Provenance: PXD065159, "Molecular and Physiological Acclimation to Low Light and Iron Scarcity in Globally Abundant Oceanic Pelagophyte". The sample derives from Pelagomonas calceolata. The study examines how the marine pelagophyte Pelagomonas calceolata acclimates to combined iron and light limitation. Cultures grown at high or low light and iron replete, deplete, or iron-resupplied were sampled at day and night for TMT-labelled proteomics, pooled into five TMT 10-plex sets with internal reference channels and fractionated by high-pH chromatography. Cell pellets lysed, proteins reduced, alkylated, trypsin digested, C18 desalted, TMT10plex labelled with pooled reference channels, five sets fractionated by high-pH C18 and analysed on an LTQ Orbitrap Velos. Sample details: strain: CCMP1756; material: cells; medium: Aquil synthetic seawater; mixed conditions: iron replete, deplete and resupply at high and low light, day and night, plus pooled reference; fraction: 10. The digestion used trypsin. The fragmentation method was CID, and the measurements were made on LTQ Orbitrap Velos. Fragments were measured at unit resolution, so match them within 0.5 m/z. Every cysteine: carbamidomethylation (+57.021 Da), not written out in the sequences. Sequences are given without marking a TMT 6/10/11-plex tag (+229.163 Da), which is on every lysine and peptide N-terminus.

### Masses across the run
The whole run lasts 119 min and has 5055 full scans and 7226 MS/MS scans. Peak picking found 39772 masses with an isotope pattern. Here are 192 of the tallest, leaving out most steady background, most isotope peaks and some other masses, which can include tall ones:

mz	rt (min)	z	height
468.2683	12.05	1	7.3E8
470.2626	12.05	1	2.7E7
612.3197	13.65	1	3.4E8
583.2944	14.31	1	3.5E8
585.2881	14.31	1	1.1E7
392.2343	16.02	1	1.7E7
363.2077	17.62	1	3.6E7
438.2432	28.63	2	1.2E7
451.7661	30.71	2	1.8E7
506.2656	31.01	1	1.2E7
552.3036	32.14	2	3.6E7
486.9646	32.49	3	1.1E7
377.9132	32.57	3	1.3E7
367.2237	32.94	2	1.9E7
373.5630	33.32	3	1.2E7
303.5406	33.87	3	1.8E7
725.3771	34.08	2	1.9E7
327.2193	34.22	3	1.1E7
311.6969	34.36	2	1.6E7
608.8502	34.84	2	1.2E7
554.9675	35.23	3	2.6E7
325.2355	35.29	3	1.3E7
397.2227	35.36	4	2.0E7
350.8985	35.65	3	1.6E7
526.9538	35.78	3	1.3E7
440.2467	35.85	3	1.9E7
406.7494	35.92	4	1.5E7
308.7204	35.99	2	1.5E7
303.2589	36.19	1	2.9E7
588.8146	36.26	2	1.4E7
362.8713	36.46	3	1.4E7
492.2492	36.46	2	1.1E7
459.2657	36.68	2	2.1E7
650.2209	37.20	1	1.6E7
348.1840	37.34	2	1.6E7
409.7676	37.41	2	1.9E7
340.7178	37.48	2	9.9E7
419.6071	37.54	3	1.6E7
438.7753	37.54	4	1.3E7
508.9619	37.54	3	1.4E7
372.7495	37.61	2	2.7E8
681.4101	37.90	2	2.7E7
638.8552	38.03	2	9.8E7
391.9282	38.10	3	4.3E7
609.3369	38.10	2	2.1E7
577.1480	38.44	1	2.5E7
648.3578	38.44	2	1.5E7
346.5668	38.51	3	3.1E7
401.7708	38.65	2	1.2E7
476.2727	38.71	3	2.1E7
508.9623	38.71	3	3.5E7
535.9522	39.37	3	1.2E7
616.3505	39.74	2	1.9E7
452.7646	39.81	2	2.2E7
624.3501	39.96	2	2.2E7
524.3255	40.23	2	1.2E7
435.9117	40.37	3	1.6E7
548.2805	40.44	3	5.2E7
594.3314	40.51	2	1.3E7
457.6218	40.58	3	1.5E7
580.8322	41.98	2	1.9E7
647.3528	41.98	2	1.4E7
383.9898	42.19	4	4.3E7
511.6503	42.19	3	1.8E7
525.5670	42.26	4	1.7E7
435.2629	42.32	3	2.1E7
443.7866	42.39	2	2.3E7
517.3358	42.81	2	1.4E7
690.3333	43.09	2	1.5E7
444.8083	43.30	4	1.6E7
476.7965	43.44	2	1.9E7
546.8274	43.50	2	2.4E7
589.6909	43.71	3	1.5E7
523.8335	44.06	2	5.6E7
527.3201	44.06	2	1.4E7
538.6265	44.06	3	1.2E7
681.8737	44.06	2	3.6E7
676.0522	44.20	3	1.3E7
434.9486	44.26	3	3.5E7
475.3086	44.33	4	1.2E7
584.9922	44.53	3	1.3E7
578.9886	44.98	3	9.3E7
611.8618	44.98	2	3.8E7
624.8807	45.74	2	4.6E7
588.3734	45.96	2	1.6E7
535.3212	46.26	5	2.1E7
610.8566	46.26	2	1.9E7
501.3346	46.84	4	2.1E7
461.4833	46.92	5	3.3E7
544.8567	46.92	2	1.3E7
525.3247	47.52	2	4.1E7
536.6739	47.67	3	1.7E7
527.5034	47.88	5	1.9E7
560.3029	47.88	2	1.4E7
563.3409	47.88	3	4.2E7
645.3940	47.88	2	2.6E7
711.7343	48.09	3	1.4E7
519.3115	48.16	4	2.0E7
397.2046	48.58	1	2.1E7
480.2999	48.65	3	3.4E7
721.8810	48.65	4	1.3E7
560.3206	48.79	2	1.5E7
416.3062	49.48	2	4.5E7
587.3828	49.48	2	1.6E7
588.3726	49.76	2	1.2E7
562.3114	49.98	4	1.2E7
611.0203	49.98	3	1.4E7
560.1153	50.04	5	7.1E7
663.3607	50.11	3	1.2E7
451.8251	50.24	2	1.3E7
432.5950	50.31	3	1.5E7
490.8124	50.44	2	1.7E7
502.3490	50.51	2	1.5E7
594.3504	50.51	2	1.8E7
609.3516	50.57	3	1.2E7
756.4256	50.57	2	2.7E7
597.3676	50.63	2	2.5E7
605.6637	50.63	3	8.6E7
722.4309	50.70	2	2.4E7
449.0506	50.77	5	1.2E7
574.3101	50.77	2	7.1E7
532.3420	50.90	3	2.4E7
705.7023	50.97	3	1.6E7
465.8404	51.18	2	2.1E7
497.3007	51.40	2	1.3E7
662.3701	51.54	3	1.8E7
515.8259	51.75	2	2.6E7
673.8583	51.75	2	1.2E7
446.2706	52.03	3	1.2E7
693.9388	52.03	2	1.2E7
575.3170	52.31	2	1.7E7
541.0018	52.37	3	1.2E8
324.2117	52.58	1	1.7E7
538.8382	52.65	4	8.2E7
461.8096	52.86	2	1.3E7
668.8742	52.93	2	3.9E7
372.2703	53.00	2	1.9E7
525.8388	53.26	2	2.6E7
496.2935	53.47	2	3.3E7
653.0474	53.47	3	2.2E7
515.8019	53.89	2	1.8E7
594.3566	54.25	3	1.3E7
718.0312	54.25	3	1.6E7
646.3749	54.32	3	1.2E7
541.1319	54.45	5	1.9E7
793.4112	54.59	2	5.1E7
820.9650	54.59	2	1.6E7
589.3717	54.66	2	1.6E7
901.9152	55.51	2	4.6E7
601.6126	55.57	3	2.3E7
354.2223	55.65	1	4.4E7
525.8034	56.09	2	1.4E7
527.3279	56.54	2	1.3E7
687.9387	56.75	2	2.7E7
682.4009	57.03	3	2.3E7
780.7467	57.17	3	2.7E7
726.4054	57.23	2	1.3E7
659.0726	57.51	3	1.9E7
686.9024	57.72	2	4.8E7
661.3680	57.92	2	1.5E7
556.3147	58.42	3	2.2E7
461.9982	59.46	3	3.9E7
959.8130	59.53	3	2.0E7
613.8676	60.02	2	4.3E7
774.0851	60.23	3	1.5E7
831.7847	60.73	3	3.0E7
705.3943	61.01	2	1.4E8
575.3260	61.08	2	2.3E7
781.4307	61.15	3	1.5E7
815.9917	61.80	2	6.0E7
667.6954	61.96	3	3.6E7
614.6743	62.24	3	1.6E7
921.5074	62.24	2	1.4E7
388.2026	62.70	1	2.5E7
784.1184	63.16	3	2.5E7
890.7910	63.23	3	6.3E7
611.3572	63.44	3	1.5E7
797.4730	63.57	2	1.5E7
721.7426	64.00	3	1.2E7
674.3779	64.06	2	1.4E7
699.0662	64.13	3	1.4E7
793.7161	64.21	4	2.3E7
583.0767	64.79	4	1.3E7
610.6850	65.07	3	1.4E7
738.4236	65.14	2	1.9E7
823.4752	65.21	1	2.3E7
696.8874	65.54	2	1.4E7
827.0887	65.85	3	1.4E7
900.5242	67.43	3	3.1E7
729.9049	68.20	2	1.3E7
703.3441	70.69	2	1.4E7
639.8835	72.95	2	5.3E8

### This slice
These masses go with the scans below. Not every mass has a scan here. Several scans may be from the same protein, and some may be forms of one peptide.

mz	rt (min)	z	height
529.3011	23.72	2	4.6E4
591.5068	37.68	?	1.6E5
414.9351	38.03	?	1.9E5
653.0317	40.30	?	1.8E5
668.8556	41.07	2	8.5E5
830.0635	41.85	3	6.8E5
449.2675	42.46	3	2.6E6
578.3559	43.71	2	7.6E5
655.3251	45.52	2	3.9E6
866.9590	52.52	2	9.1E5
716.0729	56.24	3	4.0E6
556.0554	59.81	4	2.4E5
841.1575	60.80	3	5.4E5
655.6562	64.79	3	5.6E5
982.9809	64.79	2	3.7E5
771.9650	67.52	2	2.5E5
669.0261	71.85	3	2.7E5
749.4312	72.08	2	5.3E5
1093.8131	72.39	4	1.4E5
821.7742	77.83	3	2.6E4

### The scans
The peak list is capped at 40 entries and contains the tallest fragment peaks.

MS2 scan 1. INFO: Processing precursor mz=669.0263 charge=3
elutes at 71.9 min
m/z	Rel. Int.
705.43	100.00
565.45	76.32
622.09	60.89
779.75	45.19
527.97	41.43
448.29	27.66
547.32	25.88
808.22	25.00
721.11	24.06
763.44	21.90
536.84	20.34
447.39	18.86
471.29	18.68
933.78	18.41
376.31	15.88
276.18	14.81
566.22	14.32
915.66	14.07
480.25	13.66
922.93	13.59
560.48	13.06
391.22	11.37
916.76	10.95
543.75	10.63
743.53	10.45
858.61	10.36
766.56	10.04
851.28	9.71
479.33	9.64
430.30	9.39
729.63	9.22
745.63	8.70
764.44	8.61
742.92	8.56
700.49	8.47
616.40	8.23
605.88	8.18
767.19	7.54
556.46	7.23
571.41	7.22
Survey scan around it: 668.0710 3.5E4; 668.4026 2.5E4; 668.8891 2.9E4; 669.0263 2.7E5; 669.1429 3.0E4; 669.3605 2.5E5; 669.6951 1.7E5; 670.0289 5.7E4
Likeliest peptide: AESVLETLGLSEVGDTR (almost certain)
Source protein: ABC transporter domain-containing protein (PCAL00307_LOCUS21126, A0A7S4EDP9)
Peak assignments:
- y2, 276.18
- y3, 391.22
- b2, 430.30
- y4, 448.29
- b8-H2O++, 527.97
- b8++, 536.84
- y5, 547.32
- b9-H2O++, 556.46
- b9++, 565.45
- b4, 616.40
- b10++, 622.09
- b12-H2O++, 721.11
- y7, 763.44
- y7 13C, 764.44
- b13++, 779.75
- b14++, 808.22
- b6, 858.61

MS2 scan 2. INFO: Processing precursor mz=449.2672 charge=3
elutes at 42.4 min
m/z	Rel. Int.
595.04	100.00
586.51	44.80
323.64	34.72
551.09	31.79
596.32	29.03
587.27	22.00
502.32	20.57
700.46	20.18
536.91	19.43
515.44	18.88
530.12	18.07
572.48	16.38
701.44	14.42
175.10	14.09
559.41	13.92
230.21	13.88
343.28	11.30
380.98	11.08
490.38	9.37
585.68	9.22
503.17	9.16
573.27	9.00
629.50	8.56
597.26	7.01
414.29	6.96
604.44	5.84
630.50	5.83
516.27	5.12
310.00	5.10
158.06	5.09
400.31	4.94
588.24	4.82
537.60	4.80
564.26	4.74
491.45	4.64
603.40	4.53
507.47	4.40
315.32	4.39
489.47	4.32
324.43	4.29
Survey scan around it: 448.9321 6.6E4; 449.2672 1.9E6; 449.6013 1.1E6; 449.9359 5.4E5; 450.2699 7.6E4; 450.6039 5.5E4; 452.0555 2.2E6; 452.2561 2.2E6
Likeliest peptide: LFRPTANAAR (almost certain)
Source protein: Branched-chain-amino-acid transaminase (PCAL00307_LOCUS17813, A0A7S4A3F2)
Peak assignments:
- y1-NH3, 158.06
- y1, 175.10
- a1, 315.32
- b3++, 323.64
- b1, 343.28
- b2, 490.38
- y5 or y9++, 502.32
- b7++, 515.44
- b8++, 551.09
- b9++, 586.51
- y6, 603.40
- b3-NH3, 629.50
- y7, 700.46

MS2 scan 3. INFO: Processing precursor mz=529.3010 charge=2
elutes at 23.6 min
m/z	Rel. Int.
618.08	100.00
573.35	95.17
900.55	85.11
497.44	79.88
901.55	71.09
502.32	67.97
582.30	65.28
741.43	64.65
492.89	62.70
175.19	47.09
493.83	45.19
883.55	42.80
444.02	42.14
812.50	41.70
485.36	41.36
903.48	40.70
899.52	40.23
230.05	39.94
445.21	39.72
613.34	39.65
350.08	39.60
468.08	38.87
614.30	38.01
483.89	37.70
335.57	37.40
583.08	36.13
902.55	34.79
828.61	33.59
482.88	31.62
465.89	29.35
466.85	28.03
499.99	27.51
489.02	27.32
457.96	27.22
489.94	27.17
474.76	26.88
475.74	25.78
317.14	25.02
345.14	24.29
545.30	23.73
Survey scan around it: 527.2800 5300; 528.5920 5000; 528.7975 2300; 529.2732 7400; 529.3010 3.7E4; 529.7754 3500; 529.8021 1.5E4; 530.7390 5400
Likeliest peptide: SQGAPAAAR (almost certain)
Source protein: PH domain-containing protein (PECAL_5P10830, A0A8J2SZY2)
Peak assignments:
- y1, 175.19
- y3 or b1, 317.14
- y5, 485.36
- b3, 502.32
- a4, 545.30
- b4, 573.35
- y7, 613.34
- y8, 741.43
- b7, 812.50
- b8, 883.55

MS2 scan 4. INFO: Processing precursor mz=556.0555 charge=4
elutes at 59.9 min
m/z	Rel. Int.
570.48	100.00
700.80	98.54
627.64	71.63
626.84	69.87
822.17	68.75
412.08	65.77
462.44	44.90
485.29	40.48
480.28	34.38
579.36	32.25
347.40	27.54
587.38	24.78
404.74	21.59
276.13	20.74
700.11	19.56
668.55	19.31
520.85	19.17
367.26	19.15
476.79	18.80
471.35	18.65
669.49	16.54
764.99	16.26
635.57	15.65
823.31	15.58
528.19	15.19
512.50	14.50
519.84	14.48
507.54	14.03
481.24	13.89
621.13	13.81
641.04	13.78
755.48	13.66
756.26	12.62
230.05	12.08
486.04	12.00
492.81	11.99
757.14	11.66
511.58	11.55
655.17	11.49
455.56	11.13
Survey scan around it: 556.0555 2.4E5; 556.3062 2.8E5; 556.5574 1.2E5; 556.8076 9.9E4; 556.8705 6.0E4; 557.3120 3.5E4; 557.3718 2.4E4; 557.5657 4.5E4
Likeliest peptide: HLVNEFITDDFKER (almost certain)
Source protein: histidine kinase (PECAL_4P02870, A0A8J2SRY9)
Peak assignments:
- b4++, 347.40
- b1, 367.26
- y4++, 404.74
- b5++, 412.08
- y5++, 462.44
- b2, 480.28
- b2 13C, 481.24
- b6++, 485.29
- y6++, 519.84
- y7++, 570.48
- b3, 579.36
- y8++, 626.84
- b9-H2O++, 641.04
- y9++, 700.80
- y10++, 764.99
- y11++, 822.17

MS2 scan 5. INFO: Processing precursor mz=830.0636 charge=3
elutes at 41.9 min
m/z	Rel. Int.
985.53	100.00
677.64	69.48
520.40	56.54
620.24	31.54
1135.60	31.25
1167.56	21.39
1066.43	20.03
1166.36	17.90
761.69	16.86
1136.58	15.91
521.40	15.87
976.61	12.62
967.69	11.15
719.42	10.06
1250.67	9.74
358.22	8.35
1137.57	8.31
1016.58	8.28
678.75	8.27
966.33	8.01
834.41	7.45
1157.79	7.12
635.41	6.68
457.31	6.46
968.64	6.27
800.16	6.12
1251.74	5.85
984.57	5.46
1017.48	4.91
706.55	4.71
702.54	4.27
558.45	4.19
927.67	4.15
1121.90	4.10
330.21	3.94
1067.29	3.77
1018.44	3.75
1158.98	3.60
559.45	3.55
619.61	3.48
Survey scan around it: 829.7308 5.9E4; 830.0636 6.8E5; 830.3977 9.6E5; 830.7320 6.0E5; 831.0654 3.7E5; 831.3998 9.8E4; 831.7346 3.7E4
Likeliest peptide: QVTGSSCADDRDNFADGSK (almost certain)
Source protein: Peptidase S54 rhomboid domain-containing protein (PECAL_4P20940, A0A8J2SV23)
Peak assignments:
- a1, 330.21
- b1, 358.22
- b2, 457.31
- y3, 520.40
- y3 13C, 521.40
- b3, 558.45
- y9++, 620.24
- y4, 635.41
- y10++, 677.64
- b5, 702.54
- y5, 706.55
- b12++ or y12-H2O++, 761.69
- b15++, 927.67
- y16++, 966.33
- y7, 967.69
- y7 13C, 968.64
- y17++, 1016.58
- y18++, 1066.43
- b9, 1135.60
- b9 13C, 1136.58
- b10, 1250.67
- b10 13C, 1251.74

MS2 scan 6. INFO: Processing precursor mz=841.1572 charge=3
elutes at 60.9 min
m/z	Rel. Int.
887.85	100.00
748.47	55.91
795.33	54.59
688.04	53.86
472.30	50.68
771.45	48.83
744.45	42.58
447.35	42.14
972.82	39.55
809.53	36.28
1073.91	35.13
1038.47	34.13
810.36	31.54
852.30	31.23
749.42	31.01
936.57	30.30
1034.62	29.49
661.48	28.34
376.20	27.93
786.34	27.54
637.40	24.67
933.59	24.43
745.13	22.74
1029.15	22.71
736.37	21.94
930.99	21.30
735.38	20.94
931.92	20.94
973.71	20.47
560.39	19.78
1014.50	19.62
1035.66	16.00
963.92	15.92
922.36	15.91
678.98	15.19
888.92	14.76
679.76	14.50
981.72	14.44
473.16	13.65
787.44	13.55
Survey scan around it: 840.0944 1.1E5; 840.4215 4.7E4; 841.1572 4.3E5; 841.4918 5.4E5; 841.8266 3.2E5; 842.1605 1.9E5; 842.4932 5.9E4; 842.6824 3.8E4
Likeliest peptide: LKAGDVACTLTNASTLAK (almost certain)
Source protein: TATA-binding protein interacting (TIP20) domain-containing protein (PECAL_5P16720, A0A8J2X381)
Peak assignments:
- y1, 376.20
- y2, 447.35
- b5++, 472.30
- y3, 560.39
- b8++, 637.40
- y4, 661.48
- b9-H2O++, 678.98
- b9++, 688.04
- b10++, 744.45
- y5, 748.47
- y5 13C, 749.42
- b3, 771.45
- b11++, 795.33
- b12++, 852.30
- b13++, 887.85
- b14++, 930.99
- y7, 933.59
- b15++, 981.72
- b16-H2O++, 1029.15
- y8, 1034.62
- y8 13C, 1035.66
- b16++, 1038.47
- b17++, 1073.91

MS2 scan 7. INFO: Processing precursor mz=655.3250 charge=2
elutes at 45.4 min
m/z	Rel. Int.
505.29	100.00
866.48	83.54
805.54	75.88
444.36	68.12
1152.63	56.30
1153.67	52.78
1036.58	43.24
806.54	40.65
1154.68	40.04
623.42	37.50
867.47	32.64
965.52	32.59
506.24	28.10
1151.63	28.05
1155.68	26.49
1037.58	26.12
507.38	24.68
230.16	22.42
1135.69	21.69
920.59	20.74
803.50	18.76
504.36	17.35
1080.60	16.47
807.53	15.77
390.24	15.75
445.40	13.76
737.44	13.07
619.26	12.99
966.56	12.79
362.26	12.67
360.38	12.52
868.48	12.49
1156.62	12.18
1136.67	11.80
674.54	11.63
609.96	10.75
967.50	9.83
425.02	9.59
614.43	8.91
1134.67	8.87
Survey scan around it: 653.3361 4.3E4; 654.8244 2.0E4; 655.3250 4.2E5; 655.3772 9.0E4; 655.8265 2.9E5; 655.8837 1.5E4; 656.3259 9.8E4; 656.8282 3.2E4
Likeliest peptide: CDMTEVAVR (almost certain)
Source protein: Fructose-bisphosphate aldolase (PECAL_1P30670, A0A8J2S7Y7)
Peak assignments:
- a1, 362.26
- b1, 390.24
- y4, 444.36
- y4 13C, 445.40
- b2, 505.29
- b2 13C, 506.24
- y6, 674.54
- b4, 737.44
- y7, 805.54
- y7 13C, 806.54
- b5, 866.48
- b5 13C, 867.47
- y8, 920.59
- b6, 965.52
- b6 13C, 966.56
- b7, 1036.58
- b7 13C, 1037.58
- b8, 1135.69
- b8 13C, 1136.67

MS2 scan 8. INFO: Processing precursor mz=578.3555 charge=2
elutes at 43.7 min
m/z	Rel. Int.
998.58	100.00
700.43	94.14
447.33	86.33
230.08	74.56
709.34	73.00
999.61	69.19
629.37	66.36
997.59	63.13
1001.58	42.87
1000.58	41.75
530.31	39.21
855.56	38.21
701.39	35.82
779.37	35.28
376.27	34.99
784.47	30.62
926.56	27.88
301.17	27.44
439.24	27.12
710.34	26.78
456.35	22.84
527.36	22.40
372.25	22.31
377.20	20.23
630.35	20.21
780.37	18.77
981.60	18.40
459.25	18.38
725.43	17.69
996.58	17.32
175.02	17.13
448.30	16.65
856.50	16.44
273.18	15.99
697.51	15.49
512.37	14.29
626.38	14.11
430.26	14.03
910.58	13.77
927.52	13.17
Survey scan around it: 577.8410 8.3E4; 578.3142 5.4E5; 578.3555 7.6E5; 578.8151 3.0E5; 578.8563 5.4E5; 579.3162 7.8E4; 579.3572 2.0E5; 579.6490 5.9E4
Likeliest peptide: AASAVAPLAR (almost certain)
Source protein: GPR180/TMEM145 transmembrane domain-containing protein (PECAL_5P09050, A0A8J2X5M3)
Peak assignments:
- y1, 175.02
- a1, 273.18
- b1, 301.17
- b2, 372.25
- y4-NH3, 439.24
- y4, 456.35
- b3, 459.25
- b4-H2O, 512.37
- y5, 527.36
- b4, 530.31
- y6, 626.38
- b5, 629.37
- b5 13C, 630.35
- y7, 697.51
- b6, 700.43
- b6 13C, 701.39
- y8, 784.47
- y9, 855.56
- y9 13C, 856.50
- b8, 910.58
- b9, 981.60

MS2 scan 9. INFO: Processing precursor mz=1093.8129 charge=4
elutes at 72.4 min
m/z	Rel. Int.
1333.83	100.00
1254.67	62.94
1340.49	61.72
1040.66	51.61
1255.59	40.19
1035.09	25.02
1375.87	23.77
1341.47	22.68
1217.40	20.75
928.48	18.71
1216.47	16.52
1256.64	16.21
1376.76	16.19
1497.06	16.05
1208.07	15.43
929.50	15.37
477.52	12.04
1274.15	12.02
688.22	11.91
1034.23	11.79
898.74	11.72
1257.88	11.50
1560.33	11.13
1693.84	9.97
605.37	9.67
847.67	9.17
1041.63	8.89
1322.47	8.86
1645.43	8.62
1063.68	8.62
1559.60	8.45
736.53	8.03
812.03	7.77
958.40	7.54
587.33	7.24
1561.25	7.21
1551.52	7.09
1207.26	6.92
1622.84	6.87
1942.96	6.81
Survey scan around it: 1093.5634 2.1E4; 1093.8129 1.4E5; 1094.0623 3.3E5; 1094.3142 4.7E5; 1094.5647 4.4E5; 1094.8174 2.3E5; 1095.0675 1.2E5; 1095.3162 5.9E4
Likeliest peptide: AGVLNEDYYPGDVGFDPLGLKPTDPAEFAEMQTK (highly likely)
Source protein: Plastid light harvesting protein (PECAL_1P24180, A0A8J2S753)
Peak assignments:
- y2, 477.52
- y3-H2O, 587.33
- y3, 605.37
- y4, 736.53
- b13++, 812.03
- y13++, 847.67
- y20+++, 898.74
- b7, 928.48
- y25+++, 1040.66
- y18-H2O++, 1207.26
- y18++, 1216.47
- b9, 1254.67
- b9 13C, 1255.59
- y19++, 1274.15
- b21++, 1340.49
- y21++, 1375.87
- b24++, 1497.06
- y25-NH3++, 1551.52
- y25++, 1559.60
- b13, 1622.84
- b27++, 1645.43
- y13, 1693.84

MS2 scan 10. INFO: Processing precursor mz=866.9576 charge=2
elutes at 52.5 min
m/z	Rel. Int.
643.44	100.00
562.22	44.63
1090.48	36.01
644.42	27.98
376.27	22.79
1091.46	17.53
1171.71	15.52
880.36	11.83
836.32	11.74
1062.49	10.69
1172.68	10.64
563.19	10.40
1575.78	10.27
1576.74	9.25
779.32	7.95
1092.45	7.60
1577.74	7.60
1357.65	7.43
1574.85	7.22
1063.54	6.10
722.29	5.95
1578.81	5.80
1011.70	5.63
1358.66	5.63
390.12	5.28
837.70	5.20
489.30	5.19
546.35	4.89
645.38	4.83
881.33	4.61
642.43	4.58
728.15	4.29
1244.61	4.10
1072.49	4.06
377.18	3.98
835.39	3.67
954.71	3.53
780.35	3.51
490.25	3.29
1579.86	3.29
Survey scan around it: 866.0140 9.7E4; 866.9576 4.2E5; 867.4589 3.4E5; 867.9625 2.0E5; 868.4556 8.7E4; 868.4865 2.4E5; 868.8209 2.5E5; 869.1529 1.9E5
Likeliest peptide: CGDCGTPLPGIK (almost certain)
Source protein: Ribosomal protein L34 (PCAL00307_LOCUS20760, A0A6S8Y412)
Peak assignments:
- y1, 376.27
- y1 13C, 377.18
- b1, 390.12
- y2, 489.30
- y3, 546.35
- b3, 562.22
- b3 13C, 563.19
- y4, 643.44
- y4 13C, 644.42
- b4, 722.29
- b5, 779.32
- b5 13C, 780.35
- b6, 880.36
- b6 13C, 881.33
- y7, 954.71
- y8, 1011.70
- a8, 1062.49
- b8-H2O, 1072.49
- b8, 1090.48
- b8 13C, 1091.46
- y9, 1171.71
- y9 13C, 1172.68
- b10, 1244.61
- b11, 1357.65
- b11 13C, 1358.66

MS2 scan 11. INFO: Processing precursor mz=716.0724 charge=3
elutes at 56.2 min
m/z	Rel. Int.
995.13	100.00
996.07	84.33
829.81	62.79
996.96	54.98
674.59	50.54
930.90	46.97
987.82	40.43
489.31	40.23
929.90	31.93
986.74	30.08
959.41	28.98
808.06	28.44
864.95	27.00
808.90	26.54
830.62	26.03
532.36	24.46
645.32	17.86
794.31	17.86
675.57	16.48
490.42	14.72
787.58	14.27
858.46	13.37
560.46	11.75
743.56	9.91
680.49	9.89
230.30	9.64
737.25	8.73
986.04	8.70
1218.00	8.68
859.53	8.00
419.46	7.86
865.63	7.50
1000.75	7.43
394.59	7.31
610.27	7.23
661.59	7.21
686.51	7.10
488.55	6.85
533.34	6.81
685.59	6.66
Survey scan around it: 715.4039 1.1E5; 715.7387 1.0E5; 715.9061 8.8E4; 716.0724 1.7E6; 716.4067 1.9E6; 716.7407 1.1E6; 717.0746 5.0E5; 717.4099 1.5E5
Likeliest peptide: GSDANIAAAQKELMIR (almost certain)
Source protein: Fructose-bisphosphate aldolase (PECAL_1P30670, A0A8J2S7Y7)
Peak assignments:
- b6++, 394.59
- y3, 419.46
- b3, 489.31
- b3 13C, 490.42
- y4, 532.36
- y4 13C, 533.34
- b4, 560.46
- y9++, 645.32
- y5, 661.59
- b5, 674.59
- b5 13C, 675.57
- y10++, 680.49
- y11++, 737.25
- b11++, 743.56
- b6, 787.58
- y12++, 794.31
- b12++, 808.06
- y13++, 829.81
- b7, 858.46
- b7 13C, 859.53
- b13++, 864.95
- y15++, 930.90
- b15++, 986.74
- y8, 1218.00

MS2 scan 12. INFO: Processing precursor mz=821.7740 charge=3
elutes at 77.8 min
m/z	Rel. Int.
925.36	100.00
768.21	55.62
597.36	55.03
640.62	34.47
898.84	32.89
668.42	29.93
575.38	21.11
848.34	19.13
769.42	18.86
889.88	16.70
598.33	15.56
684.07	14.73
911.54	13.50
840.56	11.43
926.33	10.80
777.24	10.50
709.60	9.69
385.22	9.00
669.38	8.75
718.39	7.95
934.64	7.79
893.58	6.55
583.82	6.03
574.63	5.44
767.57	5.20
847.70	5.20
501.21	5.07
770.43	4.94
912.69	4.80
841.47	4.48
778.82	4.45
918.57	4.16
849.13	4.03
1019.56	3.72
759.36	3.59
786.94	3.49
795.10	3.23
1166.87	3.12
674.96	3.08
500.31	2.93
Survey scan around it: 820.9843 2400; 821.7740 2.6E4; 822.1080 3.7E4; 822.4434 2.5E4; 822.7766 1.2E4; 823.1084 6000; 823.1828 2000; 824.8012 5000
Likeliest peptide: NFGADALTFLSSVAATAPDPLR (highly likely)
Source protein: Uncharacterized protein (PECAL_1P07700, A0A8J2WDX2)
Peak assignments:
- y3, 385.22
- y4, 500.31
- y5, 597.36
- y5 13C, 598.33
- b10++ or y13-H2O++, 640.62
- y6, 668.42
- y6 13C, 669.38
- b11-H2O++, 674.96
- b11++, 684.07
- b12-H2O++, 718.39
- b13-H2O++, 768.21
- y7, 769.42
- y7 13C, 770.43
- b13++, 777.24
- y8, 840.56
- y8 13C, 841.47
- b15++, 848.34
- y9-H2O, 893.58
- b16++, 898.84
- y9, 911.54
- y9 13C, 912.69
- b7, 918.57
- b17-H2O++, 925.36
- b8, 1019.56

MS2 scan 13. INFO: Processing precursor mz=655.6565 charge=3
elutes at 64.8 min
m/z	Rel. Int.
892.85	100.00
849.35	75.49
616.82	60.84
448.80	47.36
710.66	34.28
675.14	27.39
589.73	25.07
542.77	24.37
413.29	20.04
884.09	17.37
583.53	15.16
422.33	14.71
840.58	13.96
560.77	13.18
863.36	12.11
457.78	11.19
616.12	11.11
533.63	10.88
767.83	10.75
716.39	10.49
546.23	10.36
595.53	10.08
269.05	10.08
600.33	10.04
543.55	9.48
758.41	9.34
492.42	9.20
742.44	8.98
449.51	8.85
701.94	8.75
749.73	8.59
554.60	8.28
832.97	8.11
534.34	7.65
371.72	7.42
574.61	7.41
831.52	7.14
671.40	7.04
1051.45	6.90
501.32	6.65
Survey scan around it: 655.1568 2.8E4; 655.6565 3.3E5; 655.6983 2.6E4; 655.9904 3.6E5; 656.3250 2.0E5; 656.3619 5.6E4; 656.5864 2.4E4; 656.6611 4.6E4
Likeliest peptide: GGAGGAAATASTFVANYSY (highly likely)
Source protein: Fructose-bisphosphate aldolase (PECAL_1P30670, A0A8J2S7Y7)
Peak assignments:
- y2, 269.05
- b8++, 371.72
- b9-H2O++, 413.29
- b9++, 422.33
- b10-H2O++, 448.80
- b10++, 457.78
- b11-H2O++, 492.42
- b12-H2O++, 542.77
- y4, 546.23
- b6, 600.33
- b7, 671.40
- b14++, 675.14
- b15++, 710.66
- y6, 716.39
- b8, 742.44
- b16-H2O++, 758.41
- b16++, 767.83
- b17++, 849.35
- y7, 863.36
- b18++, 892.85
- y9, 1051.45

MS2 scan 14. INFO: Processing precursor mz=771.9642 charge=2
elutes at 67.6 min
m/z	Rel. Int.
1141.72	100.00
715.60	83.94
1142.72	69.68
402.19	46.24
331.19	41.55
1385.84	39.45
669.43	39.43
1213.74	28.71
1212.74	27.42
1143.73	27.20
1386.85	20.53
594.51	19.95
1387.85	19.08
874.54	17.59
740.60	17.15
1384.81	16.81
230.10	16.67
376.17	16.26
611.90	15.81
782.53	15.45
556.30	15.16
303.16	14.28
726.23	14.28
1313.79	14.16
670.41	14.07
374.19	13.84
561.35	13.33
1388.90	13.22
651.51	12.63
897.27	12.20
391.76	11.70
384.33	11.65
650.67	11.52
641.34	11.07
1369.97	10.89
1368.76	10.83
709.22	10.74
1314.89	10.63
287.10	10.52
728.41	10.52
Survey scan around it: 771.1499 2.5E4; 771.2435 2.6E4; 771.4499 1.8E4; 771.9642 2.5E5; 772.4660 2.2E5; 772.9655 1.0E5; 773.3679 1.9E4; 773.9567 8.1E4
Likeliest peptide: TAPGLICTVLLR (almost certain)
Source protein: Mannitol dehydrogenase C-terminal domain-containing protein (PECAL_6P10740, A0A8J2T2Z0)
Peak assignments:
- a1, 303.16
- b1, 331.19
- a2, 374.19
- b2-H2O or y3-NH3, 384.33
- b2, 402.19
- b4, 556.30
- a5, 641.34
- b5-H2O, 651.51
- b5, 669.43
- b5 13C, 670.41
- b6, 782.53
- y7, 874.54
- y10, 1141.72
- y11, 1212.74
- b11, 1368.76

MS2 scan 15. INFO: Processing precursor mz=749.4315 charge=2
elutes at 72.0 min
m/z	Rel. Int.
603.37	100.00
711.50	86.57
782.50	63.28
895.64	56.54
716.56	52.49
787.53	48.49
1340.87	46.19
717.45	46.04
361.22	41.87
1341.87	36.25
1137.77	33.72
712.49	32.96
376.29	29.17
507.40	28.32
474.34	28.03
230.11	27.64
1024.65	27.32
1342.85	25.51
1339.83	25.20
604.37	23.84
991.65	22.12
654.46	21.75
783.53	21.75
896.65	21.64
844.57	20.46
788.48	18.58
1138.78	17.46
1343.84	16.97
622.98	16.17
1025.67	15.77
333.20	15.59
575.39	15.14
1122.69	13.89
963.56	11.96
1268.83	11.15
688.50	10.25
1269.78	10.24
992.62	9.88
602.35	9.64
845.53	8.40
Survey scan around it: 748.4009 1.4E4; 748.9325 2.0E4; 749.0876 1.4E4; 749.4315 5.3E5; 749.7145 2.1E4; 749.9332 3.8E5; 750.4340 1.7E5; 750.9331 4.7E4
Likeliest peptide: MLELAGFMK (almost certain)
Source protein: Peptidase S54 rhomboid domain-containing protein (PECAL_4P20940, A0A8J2SV23)
Peak assignments:
- a1, 333.20
- b1, 361.22
- y1, 376.29
- b2, 474.34
- y2, 507.40
- a3, 575.39
- b3, 603.37
- b3 13C, 604.37
- y3, 654.46
- a4, 688.50
- y4, 711.50
- y4 13C, 712.49
- b4, 716.56
- y5, 782.50
- y5 13C, 783.53
- b5, 787.53
- b5 13C, 788.48
- b6, 844.57
- b6 13C, 845.53
- y6, 895.64
- y6 13C, 896.65
- b7, 991.65
- b7 13C, 992.62
- y7, 1024.65
- y7 13C, 1025.67
- b8, 1122.69
- y8, 1137.77
- y8 13C, 1138.78

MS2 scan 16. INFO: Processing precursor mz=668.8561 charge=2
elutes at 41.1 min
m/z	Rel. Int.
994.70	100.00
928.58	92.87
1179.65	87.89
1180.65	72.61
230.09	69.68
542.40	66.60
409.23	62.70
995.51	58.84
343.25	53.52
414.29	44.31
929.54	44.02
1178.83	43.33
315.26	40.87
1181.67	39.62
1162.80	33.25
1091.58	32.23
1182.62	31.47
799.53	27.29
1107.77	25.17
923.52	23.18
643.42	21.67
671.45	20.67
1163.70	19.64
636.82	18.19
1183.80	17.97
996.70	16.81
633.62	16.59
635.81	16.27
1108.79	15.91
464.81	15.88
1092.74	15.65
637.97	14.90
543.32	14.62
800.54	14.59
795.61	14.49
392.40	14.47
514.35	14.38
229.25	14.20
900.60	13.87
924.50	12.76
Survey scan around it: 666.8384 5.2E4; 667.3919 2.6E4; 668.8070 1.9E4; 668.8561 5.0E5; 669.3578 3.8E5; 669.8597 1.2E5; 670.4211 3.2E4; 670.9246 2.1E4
Likeliest peptide: IAQEQEYAR (almost certain)
Source protein: histidine kinase (PECAL_4P02870, A0A8J2SRY9)
Peak assignments:
- y2-NH3, 229.25
- a1, 315.26
- b1, 343.25
- y3, 409.23
- b2, 414.29
- a3, 514.35
- b3, 542.40
- b3 13C, 543.32
- a4, 643.42
- b4, 671.45
- y6, 795.61
- b5, 799.53
- b5 13C, 800.54
- a6, 900.60
- y7, 923.52
- y7 13C, 924.50
- b6, 928.58
- b6 13C, 929.54
- y8, 994.70
- y8 13C, 995.51
- b7, 1091.58
- b7 13C, 1092.74

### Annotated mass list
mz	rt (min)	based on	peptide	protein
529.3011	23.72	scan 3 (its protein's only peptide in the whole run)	SQGAPAAAR	PH domain-containing protein (A0A8J2SZY2) (rests on one peptide)
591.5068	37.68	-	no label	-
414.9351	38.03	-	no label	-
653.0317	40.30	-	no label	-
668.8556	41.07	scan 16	IAQEQEYAR	histidine kinase (A0A8J2SRY9)
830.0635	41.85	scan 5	QVTGSSCADDRDNFADGSK	Peptidase S54 rhomboid domain-containing protein (A0A8J2SV23)
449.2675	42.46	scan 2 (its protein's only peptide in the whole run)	LFRPTANAAR	Branched-chain-amino-acid transaminase (A0A7S4A3F2) (rests on one peptide)
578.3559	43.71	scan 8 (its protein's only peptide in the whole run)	AASAVAPLAR	GPR180/TMEM145 transmembrane domain-containing protein (A0A8J2X5M3) (rests on one peptide)
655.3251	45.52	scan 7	CDMTEVAVR	Fructose-bisphosphate aldolase (A0A8J2S7Y7)
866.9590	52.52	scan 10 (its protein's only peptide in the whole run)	CGDCGTPLPGIK	Ribosomal protein L34 (A0A6S8Y412) (rests on one peptide)
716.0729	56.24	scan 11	GSDANIAAAQKELMIR	Fructose-bisphosphate aldolase (A0A8J2S7Y7)
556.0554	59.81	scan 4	HLVNEFITDDFKER	histidine kinase (A0A8J2SRY9)
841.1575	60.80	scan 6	LKAGDVACTLTNASTLAK	TATA-binding protein interacting (TIP20) domain-containing protein (A0A8J2X381)
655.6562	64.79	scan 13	GGAGGAAATASTFVANYSY	Fructose-bisphosphate aldolase (A0A8J2S7Y7)
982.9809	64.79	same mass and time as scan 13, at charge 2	GGAGGAAATASTFVANYSY	Fructose-bisphosphate aldolase (A0A8J2S7Y7)
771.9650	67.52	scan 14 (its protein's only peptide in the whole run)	TAPGLICTVLLR	Mannitol dehydrogenase C-terminal domain-containing protein (A0A8J2T2Z0) (rests on one peptide)
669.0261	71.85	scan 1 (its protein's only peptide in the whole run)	AESVLETLGLSEVGDTR	ABC transporter domain-containing protein (A0A7S4EDP9) (rests on one peptide)
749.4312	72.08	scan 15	MLELAGFMK	Peptidase S54 rhomboid domain-containing protein (A0A8J2SV23)
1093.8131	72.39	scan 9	AGVLNEDYYPGDVGFDPLGLKPTDPAEFAEMQTK	Plastid light harvesting protein (A0A8J2S753)
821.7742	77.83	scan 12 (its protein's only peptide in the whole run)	NFGADALTFLSSVAATAPDPLR	Uncharacterized protein (A0A8J2WDX2) (rests on one peptide)

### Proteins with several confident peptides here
- Scans 4 and 16: 2 peptides of histidine kinase (PECAL_4P02870, A0A8J2SRY9). These scans cover residues 485-493 and 533-546 of its 1961 residues.
- Scans 5 and 15: 2 peptides of Peptidase S54 rhomboid domain-containing protein (PECAL_4P20940, A0A8J2SV23). These scans cover residues 72-80 and 704-722 of its 739 residues.
- Scans 7, 11 and 13: 3 peptides of Fructose-bisphosphate aldolase (PECAL_1P30670, A0A8J2S7Y7). These scans cover residues 241-249, 313-328 and 342-360 of its 360 residues.